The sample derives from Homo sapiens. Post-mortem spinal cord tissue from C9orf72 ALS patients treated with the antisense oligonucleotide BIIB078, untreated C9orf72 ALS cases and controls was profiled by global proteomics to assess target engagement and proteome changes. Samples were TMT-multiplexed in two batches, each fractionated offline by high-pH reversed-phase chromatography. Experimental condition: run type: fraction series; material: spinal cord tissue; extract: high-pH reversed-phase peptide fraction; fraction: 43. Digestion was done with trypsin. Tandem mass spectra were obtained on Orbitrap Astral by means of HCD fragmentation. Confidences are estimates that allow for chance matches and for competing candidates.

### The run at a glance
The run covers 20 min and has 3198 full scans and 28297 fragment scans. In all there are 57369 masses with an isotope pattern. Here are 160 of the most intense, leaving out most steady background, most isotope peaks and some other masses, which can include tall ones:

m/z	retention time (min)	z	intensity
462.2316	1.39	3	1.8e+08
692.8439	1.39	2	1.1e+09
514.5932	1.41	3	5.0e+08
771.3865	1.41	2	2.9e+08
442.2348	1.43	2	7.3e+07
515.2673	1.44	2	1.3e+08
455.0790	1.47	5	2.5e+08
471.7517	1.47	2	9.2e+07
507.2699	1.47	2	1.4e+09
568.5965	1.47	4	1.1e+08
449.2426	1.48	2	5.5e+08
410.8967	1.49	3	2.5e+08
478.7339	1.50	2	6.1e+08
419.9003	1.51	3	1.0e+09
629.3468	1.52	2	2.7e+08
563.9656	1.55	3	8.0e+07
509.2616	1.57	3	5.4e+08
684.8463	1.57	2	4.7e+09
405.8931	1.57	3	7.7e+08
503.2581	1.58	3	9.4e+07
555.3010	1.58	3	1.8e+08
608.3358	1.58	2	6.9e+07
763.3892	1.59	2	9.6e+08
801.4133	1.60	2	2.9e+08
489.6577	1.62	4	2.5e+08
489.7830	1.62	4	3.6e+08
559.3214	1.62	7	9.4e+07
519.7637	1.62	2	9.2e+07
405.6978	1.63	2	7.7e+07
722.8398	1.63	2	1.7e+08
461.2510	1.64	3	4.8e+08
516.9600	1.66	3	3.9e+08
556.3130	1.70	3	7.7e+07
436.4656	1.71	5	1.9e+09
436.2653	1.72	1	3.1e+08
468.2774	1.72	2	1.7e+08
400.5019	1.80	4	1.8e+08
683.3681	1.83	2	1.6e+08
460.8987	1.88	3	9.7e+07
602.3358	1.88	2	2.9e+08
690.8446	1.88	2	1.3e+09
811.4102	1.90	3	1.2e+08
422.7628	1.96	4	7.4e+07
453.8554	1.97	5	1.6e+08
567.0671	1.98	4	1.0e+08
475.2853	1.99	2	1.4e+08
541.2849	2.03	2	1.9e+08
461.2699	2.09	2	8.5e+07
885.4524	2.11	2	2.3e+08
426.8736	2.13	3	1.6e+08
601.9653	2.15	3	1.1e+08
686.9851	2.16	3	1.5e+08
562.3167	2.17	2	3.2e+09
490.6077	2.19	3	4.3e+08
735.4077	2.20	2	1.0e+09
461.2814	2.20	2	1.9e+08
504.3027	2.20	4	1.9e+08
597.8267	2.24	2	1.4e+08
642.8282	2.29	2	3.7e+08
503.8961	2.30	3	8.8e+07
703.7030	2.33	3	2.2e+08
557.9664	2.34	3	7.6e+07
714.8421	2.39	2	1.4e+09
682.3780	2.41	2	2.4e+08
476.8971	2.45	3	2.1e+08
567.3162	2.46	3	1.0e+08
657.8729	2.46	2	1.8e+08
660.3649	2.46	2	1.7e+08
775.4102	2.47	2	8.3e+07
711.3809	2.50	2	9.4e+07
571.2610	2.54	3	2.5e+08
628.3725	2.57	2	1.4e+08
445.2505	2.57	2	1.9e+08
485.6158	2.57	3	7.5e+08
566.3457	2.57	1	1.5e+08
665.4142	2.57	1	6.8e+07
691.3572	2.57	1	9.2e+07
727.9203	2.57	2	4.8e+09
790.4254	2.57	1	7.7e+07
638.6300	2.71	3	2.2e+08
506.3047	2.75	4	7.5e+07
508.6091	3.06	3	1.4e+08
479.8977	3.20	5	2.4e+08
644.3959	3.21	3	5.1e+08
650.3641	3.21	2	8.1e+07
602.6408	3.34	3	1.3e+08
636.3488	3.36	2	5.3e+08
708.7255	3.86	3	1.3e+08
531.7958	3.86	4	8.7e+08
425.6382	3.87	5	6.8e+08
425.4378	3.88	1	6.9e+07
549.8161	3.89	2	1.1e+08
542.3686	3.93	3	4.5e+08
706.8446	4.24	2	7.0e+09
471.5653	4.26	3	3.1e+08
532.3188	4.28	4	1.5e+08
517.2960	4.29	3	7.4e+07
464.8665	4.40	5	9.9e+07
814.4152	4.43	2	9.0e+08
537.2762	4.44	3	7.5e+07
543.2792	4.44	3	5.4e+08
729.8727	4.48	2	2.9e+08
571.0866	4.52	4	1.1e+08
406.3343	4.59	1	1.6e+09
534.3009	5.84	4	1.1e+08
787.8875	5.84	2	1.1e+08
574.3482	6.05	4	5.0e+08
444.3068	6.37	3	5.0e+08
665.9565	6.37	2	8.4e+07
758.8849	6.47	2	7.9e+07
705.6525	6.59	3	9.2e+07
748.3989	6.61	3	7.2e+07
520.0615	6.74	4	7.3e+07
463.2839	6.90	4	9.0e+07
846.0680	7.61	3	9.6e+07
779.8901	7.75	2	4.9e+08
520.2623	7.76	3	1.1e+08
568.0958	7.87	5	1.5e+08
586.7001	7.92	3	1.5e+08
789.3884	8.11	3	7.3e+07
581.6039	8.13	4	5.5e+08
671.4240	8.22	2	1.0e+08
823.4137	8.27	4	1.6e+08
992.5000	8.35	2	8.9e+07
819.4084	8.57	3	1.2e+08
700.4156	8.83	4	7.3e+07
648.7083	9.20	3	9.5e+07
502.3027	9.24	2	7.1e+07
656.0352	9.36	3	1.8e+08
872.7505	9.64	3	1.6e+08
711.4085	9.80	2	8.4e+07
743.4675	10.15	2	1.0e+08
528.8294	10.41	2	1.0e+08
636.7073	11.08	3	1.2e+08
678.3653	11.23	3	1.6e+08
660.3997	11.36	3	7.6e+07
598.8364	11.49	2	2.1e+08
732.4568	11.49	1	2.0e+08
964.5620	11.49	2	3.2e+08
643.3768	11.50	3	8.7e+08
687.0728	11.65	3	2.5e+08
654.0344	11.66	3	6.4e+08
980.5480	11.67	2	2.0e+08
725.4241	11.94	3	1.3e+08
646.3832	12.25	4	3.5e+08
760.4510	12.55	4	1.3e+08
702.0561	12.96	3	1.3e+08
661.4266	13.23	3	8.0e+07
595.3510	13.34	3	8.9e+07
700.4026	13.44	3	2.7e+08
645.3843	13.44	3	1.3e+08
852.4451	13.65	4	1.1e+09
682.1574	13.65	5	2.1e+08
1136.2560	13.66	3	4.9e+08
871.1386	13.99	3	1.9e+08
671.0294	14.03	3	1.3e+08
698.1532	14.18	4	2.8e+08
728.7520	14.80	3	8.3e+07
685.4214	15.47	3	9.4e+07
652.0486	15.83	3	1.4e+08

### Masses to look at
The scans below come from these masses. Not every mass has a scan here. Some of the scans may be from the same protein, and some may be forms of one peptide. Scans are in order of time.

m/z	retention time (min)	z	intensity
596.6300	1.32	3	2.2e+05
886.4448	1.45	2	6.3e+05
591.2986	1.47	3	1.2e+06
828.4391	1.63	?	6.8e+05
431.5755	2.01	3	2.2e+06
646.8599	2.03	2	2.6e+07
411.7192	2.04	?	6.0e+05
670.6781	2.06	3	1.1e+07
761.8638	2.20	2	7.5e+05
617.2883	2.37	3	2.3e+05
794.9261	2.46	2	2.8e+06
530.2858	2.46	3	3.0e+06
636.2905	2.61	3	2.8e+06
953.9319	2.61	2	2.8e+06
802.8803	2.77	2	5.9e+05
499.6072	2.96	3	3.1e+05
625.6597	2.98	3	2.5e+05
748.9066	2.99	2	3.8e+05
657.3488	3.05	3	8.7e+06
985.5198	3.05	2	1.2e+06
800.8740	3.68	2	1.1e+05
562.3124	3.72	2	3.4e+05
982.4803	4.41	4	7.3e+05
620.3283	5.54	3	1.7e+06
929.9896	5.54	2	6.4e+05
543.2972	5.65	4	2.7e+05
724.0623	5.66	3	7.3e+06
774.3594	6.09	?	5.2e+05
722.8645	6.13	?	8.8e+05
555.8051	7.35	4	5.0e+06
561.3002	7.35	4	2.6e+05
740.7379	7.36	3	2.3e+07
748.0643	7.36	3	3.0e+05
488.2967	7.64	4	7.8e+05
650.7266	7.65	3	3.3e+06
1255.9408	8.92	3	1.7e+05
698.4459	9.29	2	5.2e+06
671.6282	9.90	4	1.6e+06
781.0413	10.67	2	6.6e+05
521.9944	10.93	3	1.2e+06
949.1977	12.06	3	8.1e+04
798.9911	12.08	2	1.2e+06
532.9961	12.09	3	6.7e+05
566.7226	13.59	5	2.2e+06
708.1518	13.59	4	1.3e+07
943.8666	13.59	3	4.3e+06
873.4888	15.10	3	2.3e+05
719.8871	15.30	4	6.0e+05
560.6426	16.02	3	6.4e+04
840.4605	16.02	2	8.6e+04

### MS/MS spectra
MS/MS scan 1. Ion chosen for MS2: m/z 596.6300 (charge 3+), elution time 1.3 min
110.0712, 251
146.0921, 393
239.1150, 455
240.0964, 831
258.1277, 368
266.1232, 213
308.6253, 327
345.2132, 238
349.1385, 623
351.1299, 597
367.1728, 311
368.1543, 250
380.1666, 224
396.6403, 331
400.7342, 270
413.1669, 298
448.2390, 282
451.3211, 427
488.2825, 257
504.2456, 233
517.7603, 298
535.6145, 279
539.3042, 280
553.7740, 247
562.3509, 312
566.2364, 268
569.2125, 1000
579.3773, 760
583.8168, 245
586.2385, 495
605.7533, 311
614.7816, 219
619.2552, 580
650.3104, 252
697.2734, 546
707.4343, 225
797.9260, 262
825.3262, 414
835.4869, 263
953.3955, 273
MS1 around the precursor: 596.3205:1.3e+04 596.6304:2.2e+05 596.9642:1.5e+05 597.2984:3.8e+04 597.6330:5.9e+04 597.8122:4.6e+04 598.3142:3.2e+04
Best candidate: (ac)-M(ox)NHQQQQQQQK(tmtpro), probability 99%
From: Ubiquitin carboxyl-terminal hydrolase 7 (USP7, Q93009)
Annotated peaks:
569.2125	b4
240.0964	b2-CH4SO
579.3773	y2
349.1385	b5++
697.2734	b5
451.3211	y1
825.3262	b6
562.3509	y2-NH3
413.1669	b6++
953.3955	b7
835.4869	y4
110.0712	imm. H
707.4343	y3
380.1666	internal NHQ

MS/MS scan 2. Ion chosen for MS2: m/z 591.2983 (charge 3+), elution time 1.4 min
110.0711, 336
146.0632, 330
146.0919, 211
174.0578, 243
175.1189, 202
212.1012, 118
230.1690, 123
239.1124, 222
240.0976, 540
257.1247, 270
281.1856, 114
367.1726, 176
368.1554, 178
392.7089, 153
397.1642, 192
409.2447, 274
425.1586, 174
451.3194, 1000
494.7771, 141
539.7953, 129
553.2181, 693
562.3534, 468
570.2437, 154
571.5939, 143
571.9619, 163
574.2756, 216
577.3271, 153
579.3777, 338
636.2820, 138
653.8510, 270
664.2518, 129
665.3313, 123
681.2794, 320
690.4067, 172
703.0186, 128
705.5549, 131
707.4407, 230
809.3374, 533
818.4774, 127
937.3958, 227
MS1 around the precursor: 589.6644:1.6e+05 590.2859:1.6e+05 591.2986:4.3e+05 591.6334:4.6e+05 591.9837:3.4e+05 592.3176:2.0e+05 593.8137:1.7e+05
Relative to scan 1, the neutral mass is about 16.00 Da lighter. The peaks in common include scan 1's y1, y2 and y3. Moved by the same mass: that scan's b4 to 553.2181, b5 to 681.2794, b6 to 809.3374, b7 to 937.3958.
Best candidate: (ac)-MNHQQQQQQQK(tmtpro), probability 99%
From: Ubiquitin carboxyl-terminal hydrolase 7 (USP7, Q93009)
Annotated peaks:
451.3194	y1
553.2181	b4
809.3374	b6
562.3534	y2-NH3
579.3777	y2
110.0711	imm. H
146.0632	a1
681.2794	b5
257.1247	internal QQ
174.0578	b1
707.4407	y3
937.3958	b7
397.1642	a3
425.1586	b3
690.4067	y3-NH3
664.2518	b5-NH3
818.4774	y4-NH3

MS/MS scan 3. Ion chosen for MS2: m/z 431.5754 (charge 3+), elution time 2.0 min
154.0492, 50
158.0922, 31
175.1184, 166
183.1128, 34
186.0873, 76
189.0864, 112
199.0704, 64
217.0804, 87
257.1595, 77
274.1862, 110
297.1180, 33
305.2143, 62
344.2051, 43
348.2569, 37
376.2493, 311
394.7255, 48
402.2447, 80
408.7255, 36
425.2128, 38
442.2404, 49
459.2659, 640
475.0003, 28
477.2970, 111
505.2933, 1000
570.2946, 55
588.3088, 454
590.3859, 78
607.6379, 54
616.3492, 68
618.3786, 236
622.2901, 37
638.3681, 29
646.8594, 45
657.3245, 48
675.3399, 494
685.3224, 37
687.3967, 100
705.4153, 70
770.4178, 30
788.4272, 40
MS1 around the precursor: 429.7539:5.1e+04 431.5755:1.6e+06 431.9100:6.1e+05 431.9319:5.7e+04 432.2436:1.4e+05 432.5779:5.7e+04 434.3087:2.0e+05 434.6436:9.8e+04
Best candidate: (tmtpro)-AELSEGQVR, probability 99%
From: Isoform 2 of Tropomyosin alpha-1 chain (TPM1, P09493-2) (or a close relative)
Annotated peaks:
505.2933	b2
459.2659	y4
675.3399	y6
588.3088	y5
376.2493	b1
618.3786	b3
175.1184	y1
189.0864	internal SE-CO
477.2970	a2
274.1862	y2
687.3967	b4-H2O
217.0804	internal SE
402.2447	y3
590.3859	a3
257.1595	y2-NH3
186.0873	internal GQ
199.0704	internal SE-H2O
305.2143	tag ion
570.2946	y5-H2O
442.2404	y4-NH3
657.3245	y6-H2O
646.8594	precursor++
788.4272	y7
348.2569	a1
158.0922	y1-NH3
770.4178	y7-H2O

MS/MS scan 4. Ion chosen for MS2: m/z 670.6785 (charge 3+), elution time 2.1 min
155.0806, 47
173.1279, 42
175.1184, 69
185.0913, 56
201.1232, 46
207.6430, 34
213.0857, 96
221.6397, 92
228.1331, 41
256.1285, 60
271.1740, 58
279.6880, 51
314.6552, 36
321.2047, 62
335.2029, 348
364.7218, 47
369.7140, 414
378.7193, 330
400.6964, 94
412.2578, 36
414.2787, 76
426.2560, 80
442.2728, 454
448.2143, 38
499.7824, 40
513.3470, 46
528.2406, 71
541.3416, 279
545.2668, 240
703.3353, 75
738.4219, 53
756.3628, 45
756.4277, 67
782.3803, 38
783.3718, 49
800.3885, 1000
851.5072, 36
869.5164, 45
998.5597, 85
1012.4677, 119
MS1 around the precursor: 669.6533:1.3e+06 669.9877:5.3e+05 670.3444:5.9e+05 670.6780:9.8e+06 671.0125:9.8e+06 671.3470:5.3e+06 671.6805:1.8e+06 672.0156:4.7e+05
Best candidate: (tmtpro)-HVQSLEPDPGTPGSER, probability 99%
From: ADP-ribosylhydrolase ARH3 (ADPRS, Q9NX46)
Annotated peaks:
800.3885	y8
442.2728	b1
369.7140	b4-H2O++
335.2029	b3++
378.7193	b4++
541.3416	b2
545.2668	y5
1012.4677	y10
213.0857	internal PD
400.6964	y8++
221.6397	b1++
998.5597	b6
426.2560	b5-H2O++
414.2787	a1
703.3353	y7
528.2406	y5-NH3
175.1184	y1
756.4277	b4
256.1285	internal PGT
271.1740	b2++
185.0913	internal PD-CO
738.4219	b4-H2O
155.0806	internal PG
513.3470	a2
201.1232	internal SL
869.5164	b5
173.1279	internal SL-CO
228.1331	internal VQ
499.7824	b6++
782.3803	y8-H2O
448.2143	y4
314.6552	y6-H2O++
851.5072	b5-H2O

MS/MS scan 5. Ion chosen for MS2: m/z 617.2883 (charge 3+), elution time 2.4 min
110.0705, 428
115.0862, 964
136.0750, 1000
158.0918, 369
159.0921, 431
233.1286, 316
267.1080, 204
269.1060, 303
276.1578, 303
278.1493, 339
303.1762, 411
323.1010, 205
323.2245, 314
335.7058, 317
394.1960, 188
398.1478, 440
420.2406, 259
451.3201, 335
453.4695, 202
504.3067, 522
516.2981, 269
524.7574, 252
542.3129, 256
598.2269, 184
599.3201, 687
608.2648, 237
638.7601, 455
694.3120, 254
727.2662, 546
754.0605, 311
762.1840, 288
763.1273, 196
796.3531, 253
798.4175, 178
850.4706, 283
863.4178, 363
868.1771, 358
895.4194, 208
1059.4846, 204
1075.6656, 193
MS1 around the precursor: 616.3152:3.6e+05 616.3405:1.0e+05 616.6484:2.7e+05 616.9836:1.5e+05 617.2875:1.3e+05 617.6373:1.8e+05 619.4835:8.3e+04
Best candidate: (tmtpro)-DNC(cam)PYVYNTDQR picked at isotope +1, probability 65% or another sequence or form, probability 35%
From: Thrombospondin-2 (THBS2, P35442), if the peptide is right
Annotated peaks:
136.0750	imm. Y
303.1762	y2
158.0918	y1-NH3
420.2406	b1
694.3120	b3
796.3531	y6
895.4194	y7

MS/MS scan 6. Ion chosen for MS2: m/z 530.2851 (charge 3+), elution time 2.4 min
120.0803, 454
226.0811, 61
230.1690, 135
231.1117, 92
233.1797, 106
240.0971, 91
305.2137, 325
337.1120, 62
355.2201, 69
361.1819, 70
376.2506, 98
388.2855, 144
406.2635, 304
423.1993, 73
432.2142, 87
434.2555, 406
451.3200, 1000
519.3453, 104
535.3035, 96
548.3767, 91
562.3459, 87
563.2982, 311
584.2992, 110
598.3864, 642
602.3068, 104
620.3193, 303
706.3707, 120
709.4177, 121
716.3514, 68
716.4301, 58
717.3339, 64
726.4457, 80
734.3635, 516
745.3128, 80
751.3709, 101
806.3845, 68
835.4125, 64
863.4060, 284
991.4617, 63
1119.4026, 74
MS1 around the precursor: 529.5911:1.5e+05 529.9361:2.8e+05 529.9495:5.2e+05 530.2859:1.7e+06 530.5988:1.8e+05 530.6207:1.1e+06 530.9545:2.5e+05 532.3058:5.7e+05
Best candidate: (tmtpro)-EEGNEQFK(tmtpro), probability 99%
From: Tetratricopeptide repeat protein 1 (TTC1, Q99614)
Annotated peaks:
451.3200	y1
598.3864	y2
734.3635	b4
120.0803	imm. F
434.2555	b1
305.2137	tag ion
563.2982	b2
406.2635	a1
620.3193	b3
863.4060	b5
709.4177	y3-NH3
706.3707	a4
602.3068	b3-H2O
535.3035	a2
726.4457	y3
716.3514	b4-H2O
835.4125	a5
717.3339	b4-NH3
991.4617	b6

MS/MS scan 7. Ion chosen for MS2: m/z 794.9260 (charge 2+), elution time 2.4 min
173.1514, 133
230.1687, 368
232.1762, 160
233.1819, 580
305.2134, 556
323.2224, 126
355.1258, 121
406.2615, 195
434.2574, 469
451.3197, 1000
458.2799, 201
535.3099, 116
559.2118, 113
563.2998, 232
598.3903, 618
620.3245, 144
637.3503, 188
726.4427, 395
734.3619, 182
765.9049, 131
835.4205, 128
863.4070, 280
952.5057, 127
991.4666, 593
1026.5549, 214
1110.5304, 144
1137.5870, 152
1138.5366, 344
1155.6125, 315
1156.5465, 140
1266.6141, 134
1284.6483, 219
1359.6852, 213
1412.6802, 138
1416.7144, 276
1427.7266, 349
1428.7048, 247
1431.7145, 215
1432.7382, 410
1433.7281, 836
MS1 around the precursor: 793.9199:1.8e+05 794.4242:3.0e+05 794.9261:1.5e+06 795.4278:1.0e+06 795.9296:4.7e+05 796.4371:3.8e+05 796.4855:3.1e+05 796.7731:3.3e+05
Same neutral mass as scan 6, at another charge and at about the same time. The peaks in common include scan 6's b2, b3, b4, b5, b6, y1, y2 and y3.
Best candidate: (tmtpro)-EEGNEQFK(tmtpro), probability 99%
From: Tetratricopeptide repeat protein 1 (TTC1, Q99614)
Annotated peaks:
451.3197	y1
598.3903	y2
991.4666	b6
305.2134	tag ion
434.2574	b1
726.4427	y3
1138.5366	b7
863.4070	b5
563.2998	b2
1026.5549	y6
406.2615	a1
734.3619	b4
1137.5870	y7-H2O
620.3245	b3
952.5057	y5-NH3
535.3099	a2

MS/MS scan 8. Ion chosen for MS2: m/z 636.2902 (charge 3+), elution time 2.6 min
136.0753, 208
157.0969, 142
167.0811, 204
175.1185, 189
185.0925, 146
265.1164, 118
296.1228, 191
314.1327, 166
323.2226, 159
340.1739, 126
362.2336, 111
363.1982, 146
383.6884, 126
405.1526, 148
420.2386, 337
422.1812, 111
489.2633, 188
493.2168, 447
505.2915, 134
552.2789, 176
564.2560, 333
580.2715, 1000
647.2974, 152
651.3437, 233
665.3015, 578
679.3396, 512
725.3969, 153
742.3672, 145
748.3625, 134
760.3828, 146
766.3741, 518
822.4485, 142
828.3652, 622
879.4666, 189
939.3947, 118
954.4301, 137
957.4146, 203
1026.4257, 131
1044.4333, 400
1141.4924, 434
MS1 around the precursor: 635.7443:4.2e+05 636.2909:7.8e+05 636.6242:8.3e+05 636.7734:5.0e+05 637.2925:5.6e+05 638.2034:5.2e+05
Best candidate: (tmtpro)-DC(cam)VSPSEYTAAC(cam)SR, probability 99%
From: Vacuolar protein sorting-associated protein 28 homolog (VPS28, Q9UK41)
Annotated peaks:
580.2715	b2
828.3652	y7
665.3015	y6
766.3741	b4
679.3396	b3
493.2168	y4
1141.4924	y10
1044.4333	y9
420.2386	b1
564.2560	y5
651.3437	a3
136.0753	imm. Y
167.0811	internal SP-H2O
957.4146	y8
296.1228	internal PSE-H2O
175.1185	y1
552.2789	a2
314.1327	internal PSE
647.2974	y6-H2O
405.1526	y3-NH3
185.0925	internal SP
157.0969	internal SP-CO
748.3625	b4-H2O
1026.4257	y9-H2O
939.3947	y8-H2O
265.1164	internal YT
422.1812	y3

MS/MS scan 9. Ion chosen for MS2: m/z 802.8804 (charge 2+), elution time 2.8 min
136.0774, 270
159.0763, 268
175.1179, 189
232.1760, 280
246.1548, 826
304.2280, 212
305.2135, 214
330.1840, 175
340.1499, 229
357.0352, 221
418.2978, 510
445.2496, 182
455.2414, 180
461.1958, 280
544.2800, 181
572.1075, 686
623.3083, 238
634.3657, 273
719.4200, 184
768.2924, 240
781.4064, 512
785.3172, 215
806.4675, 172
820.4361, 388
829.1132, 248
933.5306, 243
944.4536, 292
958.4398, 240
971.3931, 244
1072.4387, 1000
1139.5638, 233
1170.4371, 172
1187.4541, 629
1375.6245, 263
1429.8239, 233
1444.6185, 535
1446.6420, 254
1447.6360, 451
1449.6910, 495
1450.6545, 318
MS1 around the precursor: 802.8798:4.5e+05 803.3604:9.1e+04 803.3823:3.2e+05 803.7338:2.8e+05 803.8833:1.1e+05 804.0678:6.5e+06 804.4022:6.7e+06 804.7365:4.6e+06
Best candidate: (tmtpro)-LDTGEYSC(cam)EAR, probability 99%
From: Junctional adhesion molecule B (JAM2, P57087)
Annotated peaks:
1072.4387	y9
246.1548	y2
1187.4541	y10
418.2978	b1
820.4361	b5
634.3657	b3
136.0774	imm. Y
971.3931	y8
768.2924	y6-NH3
785.3172	y6
305.2135	tag ion
175.1179	y1
1170.4371	y10-NH3

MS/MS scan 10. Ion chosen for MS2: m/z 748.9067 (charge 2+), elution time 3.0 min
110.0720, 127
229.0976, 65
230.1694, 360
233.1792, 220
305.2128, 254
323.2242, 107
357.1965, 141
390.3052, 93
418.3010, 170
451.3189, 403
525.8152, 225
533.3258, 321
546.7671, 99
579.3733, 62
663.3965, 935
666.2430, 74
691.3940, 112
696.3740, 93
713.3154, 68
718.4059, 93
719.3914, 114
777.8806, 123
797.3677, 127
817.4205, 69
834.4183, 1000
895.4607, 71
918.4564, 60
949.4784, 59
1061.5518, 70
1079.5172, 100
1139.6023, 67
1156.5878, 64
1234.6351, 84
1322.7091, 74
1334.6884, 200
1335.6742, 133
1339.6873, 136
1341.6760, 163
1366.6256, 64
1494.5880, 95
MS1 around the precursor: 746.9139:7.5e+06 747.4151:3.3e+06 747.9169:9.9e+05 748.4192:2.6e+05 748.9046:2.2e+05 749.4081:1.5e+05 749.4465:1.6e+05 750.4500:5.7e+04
Best candidate: (tmtpro)-IDGEDPDK(tmtpro), probability 95%
From: Stonin-1 (STON1, Q9Y6Q2)
Annotated peaks:
834.4183	b5
663.3965	y3
451.3189	y1
533.3258	b2
305.2128	tag ion
418.3010	b1
719.3914	b4
691.3940	a4
1079.5172	y7
390.3052	a1

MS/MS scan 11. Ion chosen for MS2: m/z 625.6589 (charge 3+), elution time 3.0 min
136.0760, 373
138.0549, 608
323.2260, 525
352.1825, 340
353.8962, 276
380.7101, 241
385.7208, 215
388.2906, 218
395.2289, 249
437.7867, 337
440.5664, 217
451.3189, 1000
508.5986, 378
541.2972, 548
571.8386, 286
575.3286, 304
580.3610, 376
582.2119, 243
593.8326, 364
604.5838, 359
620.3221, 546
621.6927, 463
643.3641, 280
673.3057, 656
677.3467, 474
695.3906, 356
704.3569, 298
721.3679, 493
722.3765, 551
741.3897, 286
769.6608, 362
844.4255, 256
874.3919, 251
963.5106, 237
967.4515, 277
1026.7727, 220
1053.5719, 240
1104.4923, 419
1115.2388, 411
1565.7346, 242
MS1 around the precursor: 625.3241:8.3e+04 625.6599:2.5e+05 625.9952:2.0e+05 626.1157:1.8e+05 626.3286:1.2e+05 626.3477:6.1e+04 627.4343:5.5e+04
Best candidate: (tmtpro)-DEATLQAM(ox)DEK(tmtpro), probability 99%
From: Kynurenine--oxoglutarate transaminase 1 (KYAT1, Q16773)
Annotated peaks:
451.3189	y1
620.3221	b3
721.3679	b4
580.3610	y2
695.3906	y3

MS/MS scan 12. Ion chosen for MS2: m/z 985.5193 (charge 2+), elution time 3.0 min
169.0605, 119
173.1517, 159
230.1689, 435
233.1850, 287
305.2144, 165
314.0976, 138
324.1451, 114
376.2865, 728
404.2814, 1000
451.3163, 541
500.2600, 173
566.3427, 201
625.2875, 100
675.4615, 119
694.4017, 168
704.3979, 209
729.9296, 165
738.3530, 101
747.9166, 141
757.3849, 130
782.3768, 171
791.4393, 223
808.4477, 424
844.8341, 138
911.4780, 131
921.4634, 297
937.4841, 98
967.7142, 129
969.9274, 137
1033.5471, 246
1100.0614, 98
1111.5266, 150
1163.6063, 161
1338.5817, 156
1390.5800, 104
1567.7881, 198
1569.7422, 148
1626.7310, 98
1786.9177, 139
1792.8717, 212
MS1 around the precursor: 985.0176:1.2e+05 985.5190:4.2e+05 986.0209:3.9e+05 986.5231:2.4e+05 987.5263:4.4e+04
Best candidate: (tmtpro)-VGQDSELENQDK(tmtpro), probability 99%
From: Cytoplasmic dynein 1 intermediate chain 1 (DYNC1I1, O14576)
Annotated peaks:
404.2814	b1
376.2865	a1
451.3163	y1
808.4477	y4
1033.5471	b7
704.3979	b4
566.3427	y2
694.4017	y3
305.2144	tag ion
937.4841	y5

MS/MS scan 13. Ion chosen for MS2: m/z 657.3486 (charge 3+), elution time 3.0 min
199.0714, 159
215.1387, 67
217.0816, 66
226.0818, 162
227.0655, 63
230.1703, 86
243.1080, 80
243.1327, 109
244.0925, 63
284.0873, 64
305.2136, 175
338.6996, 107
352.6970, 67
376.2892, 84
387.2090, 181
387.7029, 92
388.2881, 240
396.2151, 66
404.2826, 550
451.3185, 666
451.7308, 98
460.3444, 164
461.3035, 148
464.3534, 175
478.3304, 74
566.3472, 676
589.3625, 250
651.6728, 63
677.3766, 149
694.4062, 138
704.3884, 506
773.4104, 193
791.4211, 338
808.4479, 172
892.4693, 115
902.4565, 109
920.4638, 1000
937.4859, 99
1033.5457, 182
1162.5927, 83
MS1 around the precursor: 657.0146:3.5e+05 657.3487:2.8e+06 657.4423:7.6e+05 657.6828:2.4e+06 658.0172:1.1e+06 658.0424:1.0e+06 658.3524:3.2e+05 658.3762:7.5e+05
Same neutral mass as scan 12, at another charge and at about the same time. Recurring here: scan 12's b1, b4, b7, y1, y2, y3, y4 and y5.
Best candidate: (tmtpro)-VGQDSELENQDK(tmtpro), probability 99%
From: Cytoplasmic dynein 1 intermediate chain 1 (DYNC1I1, O14576)
Annotated peaks:
920.4638	b6
566.3472	y2
451.3185	y1
404.2826	b1
704.3884	b4
791.4211	b5
589.3625	b3
773.4104	b5-H2O
1033.5457	b7
305.2136	tag ion
808.4479	y4
199.0714	internal SE-H2O
677.3766	y3-NH3
461.3035	b2
694.4062	y3
892.4693	a6
243.1327	internal EL
902.4565	b6-H2O
338.6996	y3-H2O++
937.4859	y5
376.2892	a1
1162.5927	b8
243.1080	internal NQ
215.1387	internal EL-CO
217.0816	internal SE
396.2151	y4-NH3++
651.6728	precursor-NH3+++
244.0925	internal QD

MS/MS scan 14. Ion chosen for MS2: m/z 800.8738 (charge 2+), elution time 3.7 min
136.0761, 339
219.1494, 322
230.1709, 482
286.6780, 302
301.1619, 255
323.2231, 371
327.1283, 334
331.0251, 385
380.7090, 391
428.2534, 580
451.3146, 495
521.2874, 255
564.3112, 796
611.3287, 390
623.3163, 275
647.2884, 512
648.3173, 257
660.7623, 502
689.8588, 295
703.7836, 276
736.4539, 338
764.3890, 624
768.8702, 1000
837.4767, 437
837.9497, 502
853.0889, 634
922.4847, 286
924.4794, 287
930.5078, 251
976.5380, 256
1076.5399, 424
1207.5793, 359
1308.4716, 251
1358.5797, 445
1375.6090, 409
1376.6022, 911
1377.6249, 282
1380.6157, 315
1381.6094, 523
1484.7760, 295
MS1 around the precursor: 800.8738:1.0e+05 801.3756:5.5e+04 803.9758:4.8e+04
Best candidate: (tmtpro)-MQAEWEEM(ox)AR, probability 60% or another sequence or form, probability 40%
From: PEX5-related protein (PEX5L, Q8IYB4), if the peptide is right
Annotated peaks:
768.8702	precursor-CH4SO++
564.3112	b2
764.3890	b4

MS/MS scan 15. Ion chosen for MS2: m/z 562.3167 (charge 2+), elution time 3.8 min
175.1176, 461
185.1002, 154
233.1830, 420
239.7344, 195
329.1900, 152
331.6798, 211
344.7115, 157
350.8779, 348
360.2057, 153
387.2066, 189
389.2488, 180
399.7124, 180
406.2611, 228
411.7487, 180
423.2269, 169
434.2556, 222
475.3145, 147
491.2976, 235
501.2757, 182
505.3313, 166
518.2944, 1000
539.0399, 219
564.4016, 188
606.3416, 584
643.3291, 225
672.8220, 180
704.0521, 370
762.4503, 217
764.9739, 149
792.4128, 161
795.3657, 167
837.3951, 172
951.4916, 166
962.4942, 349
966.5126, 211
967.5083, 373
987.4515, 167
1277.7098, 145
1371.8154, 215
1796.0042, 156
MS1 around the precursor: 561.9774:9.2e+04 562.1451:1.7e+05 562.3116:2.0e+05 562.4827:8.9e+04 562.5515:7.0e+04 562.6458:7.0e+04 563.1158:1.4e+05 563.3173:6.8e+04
Best candidate: no reliable match

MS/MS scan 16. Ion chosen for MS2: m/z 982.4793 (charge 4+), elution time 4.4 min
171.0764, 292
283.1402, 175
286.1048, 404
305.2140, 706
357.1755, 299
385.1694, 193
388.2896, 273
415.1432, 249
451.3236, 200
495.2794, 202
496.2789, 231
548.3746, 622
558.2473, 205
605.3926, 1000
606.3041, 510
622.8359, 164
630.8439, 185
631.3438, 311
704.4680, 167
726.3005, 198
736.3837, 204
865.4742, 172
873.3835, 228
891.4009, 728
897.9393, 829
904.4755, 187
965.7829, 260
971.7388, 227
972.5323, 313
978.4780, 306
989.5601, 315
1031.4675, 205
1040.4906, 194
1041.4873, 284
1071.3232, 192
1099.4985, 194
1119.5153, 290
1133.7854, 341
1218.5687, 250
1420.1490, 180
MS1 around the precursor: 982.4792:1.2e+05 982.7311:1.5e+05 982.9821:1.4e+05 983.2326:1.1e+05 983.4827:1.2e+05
Best candidate: (tmtpro)-DGEP(ox)GDP(ox)GEDGK(tmtpro)P(ox)GDTGPQGFP(ox)GTP(ox)GDVGPK(tmtpro), probability 35% or another sequence or form, probability 65%
From: Collagen alpha-1(XVIII) chain (COL18A1, P39060), if the peptide is right
Annotated peaks:
605.3926	y3
897.9393	b12++
891.4009	b6
305.2140	tag ion
548.3746	y2
606.3041	b3
286.1048	internal P(ox)GD
989.5601	y7
972.5323	y7-NH3
171.0764	internal P(ox)G
1119.5153	b17++
873.3835	b6-H2O
1031.4675	b15-H2O++
495.2794	y7++
451.3236	y1
1040.4906	b15++
385.1694	internal P(ox)GTP(ox)
904.4755	internal P(ox)GEDGK(tmtpro)
630.8439	y10++
283.1402	internal GPQ
704.4680	y4

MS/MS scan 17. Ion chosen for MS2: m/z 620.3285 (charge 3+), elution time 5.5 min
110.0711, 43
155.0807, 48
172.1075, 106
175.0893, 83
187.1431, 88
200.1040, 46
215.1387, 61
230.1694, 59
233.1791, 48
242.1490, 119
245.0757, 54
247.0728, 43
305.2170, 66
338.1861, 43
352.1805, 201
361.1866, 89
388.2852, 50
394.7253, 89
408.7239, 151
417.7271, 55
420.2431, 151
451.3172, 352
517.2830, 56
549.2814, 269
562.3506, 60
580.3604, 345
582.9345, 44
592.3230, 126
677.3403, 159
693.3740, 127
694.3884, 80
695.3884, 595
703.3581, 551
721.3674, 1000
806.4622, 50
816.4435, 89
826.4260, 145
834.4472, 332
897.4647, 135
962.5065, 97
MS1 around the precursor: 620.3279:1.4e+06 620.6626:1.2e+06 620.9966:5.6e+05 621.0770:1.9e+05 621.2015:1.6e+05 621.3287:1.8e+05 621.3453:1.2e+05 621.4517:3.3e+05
Compared with scan 11, the neutral mass is about 15.99 Da lighter. Shared peaks include scan 11's b4, y1, y2 and y3.
Best candidate: (tmtpro)-DEATLQAMDEK(tmtpro), probability 99%
From: Kynurenine--oxoglutarate transaminase 1 (KYAT1, Q16773)
Annotated peaks:
721.3674	b4
695.3884	y3
703.3581	b4-H2O
451.3172	y1
580.3604	y2
834.4472	b5
549.2814	b2
420.2431	b1
826.4260	y4
897.4647	y5
693.3740	a4
592.3230	a3
242.1490	internal LQ
172.1075	internal QA-CO
962.5065	b6
816.4435	b5-H2O
187.1431	internal TL-CO
215.1387	internal TL
562.3506	y2-H2O
245.0757	internal DE
200.1040	internal QA
247.0728	internal MD

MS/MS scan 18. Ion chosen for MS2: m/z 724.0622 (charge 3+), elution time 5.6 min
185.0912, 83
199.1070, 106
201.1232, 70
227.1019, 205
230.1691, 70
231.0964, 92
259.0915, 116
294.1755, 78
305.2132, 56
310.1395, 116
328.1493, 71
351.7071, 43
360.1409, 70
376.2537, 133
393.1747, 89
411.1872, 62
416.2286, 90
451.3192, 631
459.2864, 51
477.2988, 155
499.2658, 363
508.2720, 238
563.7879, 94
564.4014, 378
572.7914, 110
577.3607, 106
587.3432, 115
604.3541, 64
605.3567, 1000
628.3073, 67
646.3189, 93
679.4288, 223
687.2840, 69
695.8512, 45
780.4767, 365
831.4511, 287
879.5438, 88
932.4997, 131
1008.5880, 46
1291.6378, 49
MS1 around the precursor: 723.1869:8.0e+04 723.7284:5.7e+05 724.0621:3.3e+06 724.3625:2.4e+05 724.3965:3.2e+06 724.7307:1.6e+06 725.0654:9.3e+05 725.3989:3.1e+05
Best candidate: (tmtpro)-ATQPETTEEVTDLK(tmtpro), probability 99%
From: Shootin-1 (SHTN1, A0MZ66)
Annotated peaks:
605.3567	b3
451.3192	y1
564.4014	y2
780.4767	y4
831.4511	b5
679.4288	y3
227.1019	internal PE
477.2988	b2
376.2537	b1
932.4997	b6
259.0915	internal EE
310.1395	internal PET-H2O
587.3432	b3-H2O
577.3607	a3
199.1070	internal PE-CO
231.0964	internal ET
879.5438	y5
328.1493	internal PET
201.1232	internal VT
360.1409	internal TEE
687.2840	internal PETTEE
305.2132	tag ion
459.2864	b2-H2O
1291.6378	b9
1008.5880	y6

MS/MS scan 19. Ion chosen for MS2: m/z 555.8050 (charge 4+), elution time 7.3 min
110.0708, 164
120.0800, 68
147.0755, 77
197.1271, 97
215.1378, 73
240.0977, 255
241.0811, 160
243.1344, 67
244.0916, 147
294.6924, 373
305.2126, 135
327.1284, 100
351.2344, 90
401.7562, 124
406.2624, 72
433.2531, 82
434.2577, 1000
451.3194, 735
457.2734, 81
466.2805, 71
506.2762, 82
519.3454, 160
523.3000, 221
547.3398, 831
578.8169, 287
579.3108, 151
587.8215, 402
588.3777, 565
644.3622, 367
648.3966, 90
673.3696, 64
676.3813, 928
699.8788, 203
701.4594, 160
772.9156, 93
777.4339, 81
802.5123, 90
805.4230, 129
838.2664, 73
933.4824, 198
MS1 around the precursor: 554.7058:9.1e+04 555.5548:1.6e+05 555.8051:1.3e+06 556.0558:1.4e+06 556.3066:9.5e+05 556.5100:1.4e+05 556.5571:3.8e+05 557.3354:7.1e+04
Best candidate: (tmtpro)-ELEEQLENETLHK(tmtpro), probability 99%
From: Shootin-1 (SHTN1, A0MZ66)
Annotated peaks:
434.2577	b1
676.3813	b3
547.3398	b2
451.3194	y1
588.3777	y2
587.8215	y7++
294.6924	y2++
644.3622	y8++
578.8169	y7-H2O++
523.3000	y6++
699.8788	y9-NH3++
933.4824	b5
110.0708	imm. H
701.4594	y3
519.3454	a2
579.3108	y7-NH3++
244.0916	internal EN
305.2126	tag ion
805.4230	b4
401.7562	y4++
197.1271	internal TL-H2O
772.9156	y10++
351.2344	y3++
802.5123	y4
777.4339	a4
457.2734	y5-H2O++
215.1378	internal TL
406.2624	a1
466.2805	y5++
243.1344	internal LE

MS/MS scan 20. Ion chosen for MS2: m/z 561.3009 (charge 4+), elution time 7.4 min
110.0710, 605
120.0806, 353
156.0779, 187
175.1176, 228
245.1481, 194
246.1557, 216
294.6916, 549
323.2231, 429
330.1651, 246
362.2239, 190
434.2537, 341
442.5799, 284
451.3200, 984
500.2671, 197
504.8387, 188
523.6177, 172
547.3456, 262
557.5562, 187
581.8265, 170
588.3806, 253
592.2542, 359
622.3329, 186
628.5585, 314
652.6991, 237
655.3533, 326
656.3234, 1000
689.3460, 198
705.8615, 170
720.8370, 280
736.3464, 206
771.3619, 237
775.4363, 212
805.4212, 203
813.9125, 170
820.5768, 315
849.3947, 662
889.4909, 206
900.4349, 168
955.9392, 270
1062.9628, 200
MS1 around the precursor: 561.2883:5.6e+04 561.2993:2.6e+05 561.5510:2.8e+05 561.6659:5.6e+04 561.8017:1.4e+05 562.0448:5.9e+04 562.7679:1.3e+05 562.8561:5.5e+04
Compared with scan 19, this peptide measures about 21.98 Da heavier. Shared peaks include scan 19's b1, b2, b4, y1, y2 and y2++. Moved by the same mass, divided by the ion's charge: scan 19's y8++ to 655.3533.
Best candidate: (tmtpro)-ELEEQLENETLHK(tmtpro) + a sodium ion in place of a proton (+21.982 Da) (site open), probability 90%
From: Shootin-1 (SHTN1, A0MZ66)
Annotated peaks:
451.3200	y1
110.0710	imm. H
294.6916	y2++
434.2537	b1
655.3533	y8++
547.3456	b2
588.3806	y2
805.4212	b4

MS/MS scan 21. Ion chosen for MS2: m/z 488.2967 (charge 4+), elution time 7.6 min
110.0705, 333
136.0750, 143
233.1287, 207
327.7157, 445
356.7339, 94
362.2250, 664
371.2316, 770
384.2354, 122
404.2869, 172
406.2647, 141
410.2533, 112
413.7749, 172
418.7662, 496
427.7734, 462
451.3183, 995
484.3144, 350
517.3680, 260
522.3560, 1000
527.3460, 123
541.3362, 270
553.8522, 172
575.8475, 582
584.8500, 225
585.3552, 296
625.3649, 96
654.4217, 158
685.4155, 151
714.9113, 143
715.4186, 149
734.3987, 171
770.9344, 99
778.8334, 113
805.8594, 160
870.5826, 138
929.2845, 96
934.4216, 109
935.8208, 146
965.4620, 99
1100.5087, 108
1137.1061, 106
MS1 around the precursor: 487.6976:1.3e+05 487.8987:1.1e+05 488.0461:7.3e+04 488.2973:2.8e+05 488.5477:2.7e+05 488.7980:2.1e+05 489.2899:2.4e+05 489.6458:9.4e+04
Best candidate: (tmtpro)-VIHSILNSPYAK(tmtpro), probability 99%
From: Tubulin gamma-2 chain (TUBG2, Q9NRH3) (or a close relative)
Annotated peaks:
522.3560	y2
451.3183	y1
371.2316	b4++
362.2250	b4-H2O++
575.8475	b8-H2O++
418.7662	b5-H2O++
427.7734	b5++
327.7157	b3++
484.3144	b6++
110.0705	imm. H
585.3552	b8++ iso1
541.3362	b7++
517.3680	b2
584.8500	b8++
404.2869	b1
654.4217	b3
685.4155	y3
715.4186	b10++ iso1
714.9113	b10++
136.0750	imm. Y

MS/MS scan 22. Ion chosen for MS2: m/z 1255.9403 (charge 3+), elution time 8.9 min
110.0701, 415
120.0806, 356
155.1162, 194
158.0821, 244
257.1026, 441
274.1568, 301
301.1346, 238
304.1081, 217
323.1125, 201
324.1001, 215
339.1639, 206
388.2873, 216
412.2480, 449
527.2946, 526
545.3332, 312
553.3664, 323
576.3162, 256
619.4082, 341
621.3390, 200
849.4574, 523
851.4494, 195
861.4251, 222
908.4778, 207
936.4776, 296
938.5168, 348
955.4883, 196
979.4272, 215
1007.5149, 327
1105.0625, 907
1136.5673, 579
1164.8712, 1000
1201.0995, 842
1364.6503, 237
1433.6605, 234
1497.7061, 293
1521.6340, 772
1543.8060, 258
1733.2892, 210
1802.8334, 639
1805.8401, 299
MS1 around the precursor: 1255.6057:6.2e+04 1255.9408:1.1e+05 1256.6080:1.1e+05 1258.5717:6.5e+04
Best candidate: (tmtpro)-QGMDLSANQDEETDQETFQLEIDRDTK(tmtpro) picked at isotope +1, probability 85% or another sequence or form, probability 15%
From: Fascin (FSCN1, Q16658)
Annotated peaks:
1201.0995	y17++
1136.5673	y16++
849.4574	b5
412.2480	y4++
120.0806	imm. F
938.5168	y5
1007.5149	b7
936.4776	b6
1364.6503	b10
908.4778	a6
621.3390	b3
955.4883	y13-NH3++

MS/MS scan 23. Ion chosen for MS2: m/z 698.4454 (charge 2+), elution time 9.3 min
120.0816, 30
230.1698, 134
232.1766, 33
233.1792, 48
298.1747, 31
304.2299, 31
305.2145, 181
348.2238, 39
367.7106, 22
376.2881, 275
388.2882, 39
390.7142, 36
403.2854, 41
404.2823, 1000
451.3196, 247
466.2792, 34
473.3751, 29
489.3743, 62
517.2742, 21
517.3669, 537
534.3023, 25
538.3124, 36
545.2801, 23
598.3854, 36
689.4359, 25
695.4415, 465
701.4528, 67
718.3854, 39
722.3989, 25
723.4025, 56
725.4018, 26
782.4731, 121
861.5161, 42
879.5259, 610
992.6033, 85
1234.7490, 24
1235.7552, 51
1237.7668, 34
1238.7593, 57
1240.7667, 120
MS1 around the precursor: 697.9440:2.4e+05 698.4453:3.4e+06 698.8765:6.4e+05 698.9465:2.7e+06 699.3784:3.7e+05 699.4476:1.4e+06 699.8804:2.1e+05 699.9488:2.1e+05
Best candidate: (tmtpro)-VIPSPFK(tmtpro), probability 95%
From: Serine hydroxymethyltransferase, mitochondrial (SHMT2, P34897)
Annotated peaks:
404.2823	b1
879.5259	y5
517.3669	b2
695.4415	y3
376.2881	a1
451.3196	y1
305.2145	tag ion
782.4731	y4
992.6033	y6
701.4528	b4
489.3743	a2
861.5161	y5-H2O
598.3854	y2
298.1747	internal IPS
120.0816	imm. F
689.4359	precursor-H2O++

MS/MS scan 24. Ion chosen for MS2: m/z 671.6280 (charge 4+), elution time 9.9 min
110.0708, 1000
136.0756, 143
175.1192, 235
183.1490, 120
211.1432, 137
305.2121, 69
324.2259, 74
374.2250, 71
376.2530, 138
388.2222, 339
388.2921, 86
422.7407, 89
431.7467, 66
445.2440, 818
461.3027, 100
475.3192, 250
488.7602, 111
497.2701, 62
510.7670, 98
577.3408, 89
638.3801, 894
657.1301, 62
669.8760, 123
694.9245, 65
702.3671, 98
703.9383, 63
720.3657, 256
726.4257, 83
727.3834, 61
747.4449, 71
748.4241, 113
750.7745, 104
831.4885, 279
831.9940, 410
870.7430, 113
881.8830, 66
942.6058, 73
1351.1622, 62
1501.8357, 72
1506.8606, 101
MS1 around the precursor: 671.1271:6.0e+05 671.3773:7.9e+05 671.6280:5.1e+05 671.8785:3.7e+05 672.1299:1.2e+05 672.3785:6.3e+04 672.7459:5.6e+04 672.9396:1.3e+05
Best candidate: (tmtpro)-AVYHNMPLIWK(tmtpro)PGYLDR picked at isotope +2, probability 99%
From: Small ribosomal subunit protein mS27 (MRPS27, Q92552)
Annotated peaks:
110.0708	imm. H
638.3801	b3
445.2440	b5++
831.9940	y11++ iso1
388.2222	b4++
831.4885	y11++
720.3657	y6
475.3192	b2
175.1192	y1
136.0756	imm. Y
376.2530	b1
211.1432	internal PL
669.8760	y8++
183.1490	internal PL-CO
510.7670	b6++
702.3671	y6-H2O
726.4257	y9++
324.2259	internal PLI
942.6058	internal PLIWK(tmtpro)
305.2121	tag ion

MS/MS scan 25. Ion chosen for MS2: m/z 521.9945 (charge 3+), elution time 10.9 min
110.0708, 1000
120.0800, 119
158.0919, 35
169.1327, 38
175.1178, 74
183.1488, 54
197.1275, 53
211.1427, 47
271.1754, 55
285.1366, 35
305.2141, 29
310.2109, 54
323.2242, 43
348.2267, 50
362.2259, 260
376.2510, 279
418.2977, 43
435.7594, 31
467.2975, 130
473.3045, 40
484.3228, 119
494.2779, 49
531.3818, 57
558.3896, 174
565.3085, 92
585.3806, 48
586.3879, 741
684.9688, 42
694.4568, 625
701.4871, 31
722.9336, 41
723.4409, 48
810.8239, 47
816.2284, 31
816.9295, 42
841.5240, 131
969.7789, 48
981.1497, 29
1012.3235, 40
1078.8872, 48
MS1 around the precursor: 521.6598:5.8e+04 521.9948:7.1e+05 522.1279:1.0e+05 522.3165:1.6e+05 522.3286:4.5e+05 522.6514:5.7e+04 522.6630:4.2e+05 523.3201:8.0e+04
Best candidate: (tmtpro)-APLHFPIPVIR, probability 99%
From: Autophagy-related protein 2 homolog B (ATG2B, Q96BY7)
Annotated peaks:
110.0708	imm. H
586.3879	b3
694.4568	y6
376.2510	b1
362.2259	b4++
558.3896	a3
841.5240	y7
467.2975	y4-NH3
120.0800	imm. F
484.3228	y4
175.1178	y1
271.1754	y2-NH3
310.2109	internal IPV
183.1488	internal PL-CO
197.1275	internal PV
723.4409	b4
211.1427	internal PL
473.3045	b2
169.1327	internal PV-CO
158.0919	y1-NH3
435.7594	b5++
305.2141	tag ion

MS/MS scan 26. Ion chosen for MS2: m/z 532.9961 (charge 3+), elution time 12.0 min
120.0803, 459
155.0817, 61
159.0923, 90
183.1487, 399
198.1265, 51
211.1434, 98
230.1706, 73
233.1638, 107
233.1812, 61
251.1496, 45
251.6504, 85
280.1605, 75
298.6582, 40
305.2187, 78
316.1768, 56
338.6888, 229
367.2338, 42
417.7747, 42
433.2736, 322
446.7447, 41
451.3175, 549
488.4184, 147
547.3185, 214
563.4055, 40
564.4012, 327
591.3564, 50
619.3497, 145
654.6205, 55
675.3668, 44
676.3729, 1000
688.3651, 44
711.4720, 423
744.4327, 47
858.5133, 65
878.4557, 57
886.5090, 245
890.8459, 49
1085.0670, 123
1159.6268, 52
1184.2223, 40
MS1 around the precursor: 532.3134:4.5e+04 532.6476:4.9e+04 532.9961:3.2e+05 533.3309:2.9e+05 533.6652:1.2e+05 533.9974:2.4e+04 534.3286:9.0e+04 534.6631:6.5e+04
Best candidate: (tmtpro)-QWGPIFLK(tmtpro), probability 99%
From: Stonin-1 (STON1, Q9Y6Q2)
Annotated peaks:
676.3729	b3
451.3175	y1
120.0803	imm. F
711.4720	y3
183.1487	internal PI-CO
564.4012	y2
433.2736	b1
886.5090	b5
619.3497	b2
211.1434	internal PI
159.0923	imm. W
858.5133	a5
155.0817	internal GP
591.3564	a2

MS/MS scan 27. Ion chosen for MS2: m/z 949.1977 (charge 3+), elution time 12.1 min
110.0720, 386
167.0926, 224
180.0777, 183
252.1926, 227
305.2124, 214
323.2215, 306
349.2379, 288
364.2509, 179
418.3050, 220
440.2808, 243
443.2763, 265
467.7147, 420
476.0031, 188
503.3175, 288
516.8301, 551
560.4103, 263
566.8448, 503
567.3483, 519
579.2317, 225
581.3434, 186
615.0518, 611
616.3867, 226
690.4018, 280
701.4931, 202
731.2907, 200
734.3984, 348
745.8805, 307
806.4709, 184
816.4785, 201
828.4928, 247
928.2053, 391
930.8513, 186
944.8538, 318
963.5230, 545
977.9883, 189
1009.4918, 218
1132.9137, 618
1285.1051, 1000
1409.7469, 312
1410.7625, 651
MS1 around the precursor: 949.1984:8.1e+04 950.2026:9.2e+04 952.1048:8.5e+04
Best candidate: (tmtpro)-IGLIHGHQVIPWGDM(ox)ASLALLQR, probability 55% or (tmtpro)-LSSDQNDK(tmtpro)AASAAREELK(tmtpro), probability 10% or another sequence or form, probability 35%
Another sequence also explains some of the peaks.
From: Vacuolar protein sorting-associated protein 29 (VPS29, Q9UBQ0), if the peptide is right
Annotated peaks for the first candidate:
110.0720	imm. H
1409.7469	y13-CH4SO
560.4103	a3
828.4928	b12++
418.3050	b1
305.2124	tag ion
701.4931	b4

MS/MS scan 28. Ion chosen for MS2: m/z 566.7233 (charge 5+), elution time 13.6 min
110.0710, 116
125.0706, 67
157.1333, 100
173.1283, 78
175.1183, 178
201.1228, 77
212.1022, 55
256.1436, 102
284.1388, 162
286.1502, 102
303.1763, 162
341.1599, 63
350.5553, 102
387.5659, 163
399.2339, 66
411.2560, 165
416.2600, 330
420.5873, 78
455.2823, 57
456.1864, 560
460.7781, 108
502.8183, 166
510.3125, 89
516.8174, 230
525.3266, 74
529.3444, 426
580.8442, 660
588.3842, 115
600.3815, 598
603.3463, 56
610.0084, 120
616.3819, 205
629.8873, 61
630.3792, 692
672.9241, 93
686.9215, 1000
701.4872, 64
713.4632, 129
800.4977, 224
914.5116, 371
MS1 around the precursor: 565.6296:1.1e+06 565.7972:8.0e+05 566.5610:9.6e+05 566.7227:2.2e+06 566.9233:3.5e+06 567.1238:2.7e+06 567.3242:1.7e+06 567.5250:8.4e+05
Best candidate: (tmtpro)-IGLIHGHQVIPWGDMASLALLQR, probability 99%
From: Vacuolar protein sorting-associated protein 29 (VPS29, Q9UBQ0)
Annotated peaks:
686.9215	b10++
630.3792	b9++
580.8442	b8++
600.3815	y5
456.1864	internal PWGD
529.3444	y4
914.5116	b14++
416.2600	y3
516.8174	b7++
800.4977	y7
175.1183	y1
387.5659	b8+++
303.1763	y2
284.1388	internal PW
713.4632	y6
610.0084	b14+++
110.0710	imm. H
286.1502	y2-NH3
256.1436	internal PW-CO
420.5873	b9+++
173.1283	internal SL-CO
201.1228	internal SL
399.2339	y3-NH3
701.4872	b4
341.1599	internal PWG

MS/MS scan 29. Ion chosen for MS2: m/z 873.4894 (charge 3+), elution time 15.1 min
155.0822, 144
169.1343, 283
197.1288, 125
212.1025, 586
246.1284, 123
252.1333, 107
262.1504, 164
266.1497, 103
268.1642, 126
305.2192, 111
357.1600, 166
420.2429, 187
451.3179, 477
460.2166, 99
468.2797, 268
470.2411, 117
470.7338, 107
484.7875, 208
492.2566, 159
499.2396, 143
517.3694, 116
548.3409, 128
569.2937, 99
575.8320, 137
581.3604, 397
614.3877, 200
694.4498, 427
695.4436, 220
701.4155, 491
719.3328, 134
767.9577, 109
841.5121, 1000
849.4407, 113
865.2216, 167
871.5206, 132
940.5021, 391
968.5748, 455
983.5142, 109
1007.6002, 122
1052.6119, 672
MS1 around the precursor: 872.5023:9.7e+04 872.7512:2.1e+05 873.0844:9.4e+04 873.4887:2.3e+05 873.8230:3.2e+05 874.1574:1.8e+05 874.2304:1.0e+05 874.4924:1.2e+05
Best candidate: (tmtpro)-YLIFPNPVC(cam)LEPGISYK(tmtpro), probability 99%
From: Laminin subunit beta-2 (LAMB2, P55268)
Annotated peaks:
841.5121	b4
1052.6119	b6
212.1025	internal PN
701.4155	y3
451.3179	y1
968.5748	y6
694.4498	b3
581.3604	b2
169.1343	internal PV-CO
468.2797	b1
484.7875	y6++
614.3877	y2
357.1600	internal PVC(cam)
155.0822	internal PG
871.5206	y5
268.1642	internal PGI
197.1288	internal PV
470.2411	internal PVC(cam)L

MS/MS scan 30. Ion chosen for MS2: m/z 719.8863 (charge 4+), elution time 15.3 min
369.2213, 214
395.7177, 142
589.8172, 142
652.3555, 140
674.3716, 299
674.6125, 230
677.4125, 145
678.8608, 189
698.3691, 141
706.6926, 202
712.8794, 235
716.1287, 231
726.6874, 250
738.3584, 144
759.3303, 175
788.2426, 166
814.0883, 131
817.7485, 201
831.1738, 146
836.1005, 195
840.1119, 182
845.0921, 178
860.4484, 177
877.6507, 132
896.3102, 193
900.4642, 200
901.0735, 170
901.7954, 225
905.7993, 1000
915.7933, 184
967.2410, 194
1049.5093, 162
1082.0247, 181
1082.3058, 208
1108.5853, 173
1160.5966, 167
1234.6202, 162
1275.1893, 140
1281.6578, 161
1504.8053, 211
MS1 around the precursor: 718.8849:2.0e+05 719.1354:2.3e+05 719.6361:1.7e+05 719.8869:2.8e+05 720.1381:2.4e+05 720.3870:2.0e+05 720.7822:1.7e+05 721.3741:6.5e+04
Best candidate: no reliable match

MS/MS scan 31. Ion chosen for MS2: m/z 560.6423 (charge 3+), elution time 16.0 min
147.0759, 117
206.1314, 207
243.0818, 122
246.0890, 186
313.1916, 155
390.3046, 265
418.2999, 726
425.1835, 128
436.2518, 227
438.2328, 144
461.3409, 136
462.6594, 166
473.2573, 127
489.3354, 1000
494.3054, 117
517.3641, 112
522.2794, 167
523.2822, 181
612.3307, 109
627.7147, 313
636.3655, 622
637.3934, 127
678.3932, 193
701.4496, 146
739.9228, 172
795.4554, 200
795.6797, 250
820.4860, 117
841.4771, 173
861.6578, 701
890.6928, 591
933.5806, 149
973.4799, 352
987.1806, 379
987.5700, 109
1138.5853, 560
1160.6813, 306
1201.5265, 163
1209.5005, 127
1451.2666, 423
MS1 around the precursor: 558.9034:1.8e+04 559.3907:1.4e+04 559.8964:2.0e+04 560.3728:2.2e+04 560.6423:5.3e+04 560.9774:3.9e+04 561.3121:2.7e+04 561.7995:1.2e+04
Best candidate: (tmtpro)-MSILAIINNMQQ, probability 99%
From: CCR4-NOT transcription complex subunit 8 (CNOT8, Q9UFF9)
Annotated peaks:
636.3655	b3
436.2518	b1
523.2822	b2
147.0759	y1
820.4860	b5

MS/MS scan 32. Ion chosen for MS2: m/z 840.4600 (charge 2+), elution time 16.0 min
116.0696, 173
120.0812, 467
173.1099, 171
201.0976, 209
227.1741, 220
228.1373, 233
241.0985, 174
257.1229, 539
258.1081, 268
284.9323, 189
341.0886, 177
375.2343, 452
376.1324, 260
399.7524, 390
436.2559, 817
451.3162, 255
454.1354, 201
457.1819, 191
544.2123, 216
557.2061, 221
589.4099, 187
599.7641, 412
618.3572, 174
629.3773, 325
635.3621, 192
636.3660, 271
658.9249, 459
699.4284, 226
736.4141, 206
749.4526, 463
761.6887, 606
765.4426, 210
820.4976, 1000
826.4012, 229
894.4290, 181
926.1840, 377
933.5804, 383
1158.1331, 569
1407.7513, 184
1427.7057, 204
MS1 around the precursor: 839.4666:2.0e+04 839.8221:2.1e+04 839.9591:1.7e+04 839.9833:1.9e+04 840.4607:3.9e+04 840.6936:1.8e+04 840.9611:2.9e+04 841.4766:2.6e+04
The same neutral mass as scan 31, at another charge and at about the same time. Shared peaks include that scan's b1, b3 and b5.
Best candidate: (tmtpro)-MSILAIINNMQQ, probability 90%
From: CCR4-NOT transcription complex subunit 8 (CNOT8, Q9UFF9)
Annotated peaks:
820.4976	b5
436.2559	b1
257.1229	y2-H2O
749.4526	b4
933.5804	b6
636.3660	b3
258.1081	y2-NH3
618.3572	b3-H2O

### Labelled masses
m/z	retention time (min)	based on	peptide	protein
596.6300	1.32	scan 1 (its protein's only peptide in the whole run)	(ac)-M(ox)NHQQQQQQQK(tmtpro)	USP7 (rests on one peptide)
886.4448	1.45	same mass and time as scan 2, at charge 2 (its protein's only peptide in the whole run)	(ac)-MNHQQQQQQQK(tmtpro)	USP7 (rests on one peptide)
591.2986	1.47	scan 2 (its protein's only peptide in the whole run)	(ac)-MNHQQQQQQQK(tmtpro)	USP7 (rests on one peptide)
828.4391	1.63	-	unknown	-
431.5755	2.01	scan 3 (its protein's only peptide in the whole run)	(tmtpro)-AELSEGQVR	TPM1 (or a close relative) (rests on one peptide)
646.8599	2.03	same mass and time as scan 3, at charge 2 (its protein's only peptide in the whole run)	(tmtpro)-AELSEGQVR	TPM1 (or a close relative) (rests on one peptide)
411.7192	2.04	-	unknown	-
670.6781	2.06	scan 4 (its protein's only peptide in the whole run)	(tmtpro)-HVQSLEPDPGTPGSER	ADPRS (rests on one peptide)
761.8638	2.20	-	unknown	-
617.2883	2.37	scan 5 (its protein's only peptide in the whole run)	(tmtpro)-DNC(cam)PYVYNTDQR picked at isotope +1 (uncertain)	THBS2, if the peptide is right (rests on one peptide)
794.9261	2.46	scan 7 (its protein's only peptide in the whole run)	(tmtpro)-EEGNEQFK(tmtpro)	TTC1 (rests on one peptide)
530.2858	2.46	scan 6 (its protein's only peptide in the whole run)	(tmtpro)-EEGNEQFK(tmtpro)	TTC1 (rests on one peptide)
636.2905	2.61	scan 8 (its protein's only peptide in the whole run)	(tmtpro)-DC(cam)VSPSEYTAAC(cam)SR	VPS28 (rests on one peptide)
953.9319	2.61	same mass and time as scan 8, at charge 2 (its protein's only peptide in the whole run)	(tmtpro)-DC(cam)VSPSEYTAAC(cam)SR	VPS28 (rests on one peptide)
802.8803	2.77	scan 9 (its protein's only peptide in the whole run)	(tmtpro)-LDTGEYSC(cam)EAR	JAM2 (rests on one peptide)
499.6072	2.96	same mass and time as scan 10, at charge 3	(tmtpro)-IDGEDPDK(tmtpro)	STON1
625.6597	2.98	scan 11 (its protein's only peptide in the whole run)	(tmtpro)-DEATLQAM(ox)DEK(tmtpro)	KYAT1 (rests on one peptide)
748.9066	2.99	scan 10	(tmtpro)-IDGEDPDK(tmtpro)	STON1
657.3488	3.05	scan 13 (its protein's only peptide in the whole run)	(tmtpro)-VGQDSELENQDK(tmtpro)	DYNC1I1 (rests on one peptide)
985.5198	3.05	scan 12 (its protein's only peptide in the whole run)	(tmtpro)-VGQDSELENQDK(tmtpro)	DYNC1I1 (rests on one peptide)
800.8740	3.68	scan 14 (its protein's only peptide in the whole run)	(tmtpro)-MQAEWEEM(ox)AR (uncertain)	PEX5L, if the peptide is right (rests on one peptide)
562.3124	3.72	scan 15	unknown	-
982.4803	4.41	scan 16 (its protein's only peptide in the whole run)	(tmtpro)-DGEP(ox)GDP(ox)GEDGK(tmtpro)P(ox)GDTGPQGFP(ox)GTP(ox)GDVGPK(tmtpro) (only a guess)	COL18A1, if the peptide is right (rests on one peptide)
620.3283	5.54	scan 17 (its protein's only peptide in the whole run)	(tmtpro)-DEATLQAMDEK(tmtpro)	KYAT1 (rests on one peptide)
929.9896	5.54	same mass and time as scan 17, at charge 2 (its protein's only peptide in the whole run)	(tmtpro)-DEATLQAMDEK(tmtpro)	KYAT1 (rests on one peptide)
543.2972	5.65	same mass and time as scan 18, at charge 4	(tmtpro)-ATQPETTEEVTDLK(tmtpro)	SHTN1
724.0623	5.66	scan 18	(tmtpro)-ATQPETTEEVTDLK(tmtpro)	SHTN1
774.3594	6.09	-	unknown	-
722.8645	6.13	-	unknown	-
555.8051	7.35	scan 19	(tmtpro)-ELEEQLENETLHK(tmtpro)	SHTN1
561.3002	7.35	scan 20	(tmtpro)-ELEEQLENETLHK(tmtpro) + a sodium ion in place of a proton (+21.982 Da) (site open)	SHTN1
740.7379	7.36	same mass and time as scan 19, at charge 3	(tmtpro)-ELEEQLENETLHK(tmtpro)	SHTN1
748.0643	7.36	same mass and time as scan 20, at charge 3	(tmtpro)-ELEEQLENETLHK(tmtpro) with a sodium ion in place of a proton (+21.982 Da) (unlocalised)	SHTN1
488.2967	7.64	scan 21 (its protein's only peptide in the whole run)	(tmtpro)-VIHSILNSPYAK(tmtpro)	TUBG2 (or a close relative) (rests on one peptide)
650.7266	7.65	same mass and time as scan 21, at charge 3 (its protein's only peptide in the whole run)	(tmtpro)-VIHSILNSPYAK(tmtpro)	TUBG2 (or a close relative) (rests on one peptide)
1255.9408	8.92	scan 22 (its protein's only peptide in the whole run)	(tmtpro)-QGMDLSANQDEETDQETFQLEIDRDTK(tmtpro) picked at isotope +1	FSCN1 (rests on one peptide)
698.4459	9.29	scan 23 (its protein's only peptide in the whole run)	(tmtpro)-VIPSPFK(tmtpro)	SHMT2 (rests on one peptide)
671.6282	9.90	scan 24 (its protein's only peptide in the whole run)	(tmtpro)-AVYHNMPLIWK(tmtpro)PGYLDR picked at isotope +2	MRPS27 (rests on one peptide)
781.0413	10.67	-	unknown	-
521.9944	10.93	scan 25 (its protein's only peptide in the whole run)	(tmtpro)-APLHFPIPVIR	ATG2B (rests on one peptide)
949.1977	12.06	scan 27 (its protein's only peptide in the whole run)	(tmtpro)-IGLIHGHQVIPWGDM(ox)ASLALLQR (uncertain)	VPS29, if the peptide is right (rests on one peptide)
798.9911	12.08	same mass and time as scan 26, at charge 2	(tmtpro)-QWGPIFLK(tmtpro)	STON1
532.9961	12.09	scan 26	(tmtpro)-QWGPIFLK(tmtpro)	STON1
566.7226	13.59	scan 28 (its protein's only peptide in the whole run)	(tmtpro)-IGLIHGHQVIPWGDMASLALLQR	VPS29 (rests on one peptide)
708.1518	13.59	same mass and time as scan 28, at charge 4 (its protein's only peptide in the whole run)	(tmtpro)-IGLIHGHQVIPWGDMASLALLQR	VPS29 (rests on one peptide)
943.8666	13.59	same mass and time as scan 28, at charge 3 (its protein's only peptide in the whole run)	(tmtpro)-IGLIHGHQVIPWGDMASLALLQR	VPS29 (rests on one peptide)
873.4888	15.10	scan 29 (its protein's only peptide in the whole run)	(tmtpro)-YLIFPNPVC(cam)LEPGISYK(tmtpro)	LAMB2 (rests on one peptide)
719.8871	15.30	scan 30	unknown	-
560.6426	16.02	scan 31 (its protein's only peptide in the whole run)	(tmtpro)-MSILAIINNMQQ	CNOT8 (rests on one peptide)
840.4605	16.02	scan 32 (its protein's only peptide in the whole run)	(tmtpro)-MSILAIINNMQQ	CNOT8 (rests on one peptide)

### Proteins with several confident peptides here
- Scans 10 and 26: 2 peptides of Stonin-1 (STON1, Q9Y6Q2). These scans cover residues 293-300 and 721-728 of its 735 residues.
- Scans 18, 19 and 20: 2 peptides of Shootin-1 (SHTN1, A0MZ66). These scans cover residues 289-301 and 393-406 of its 631 residues.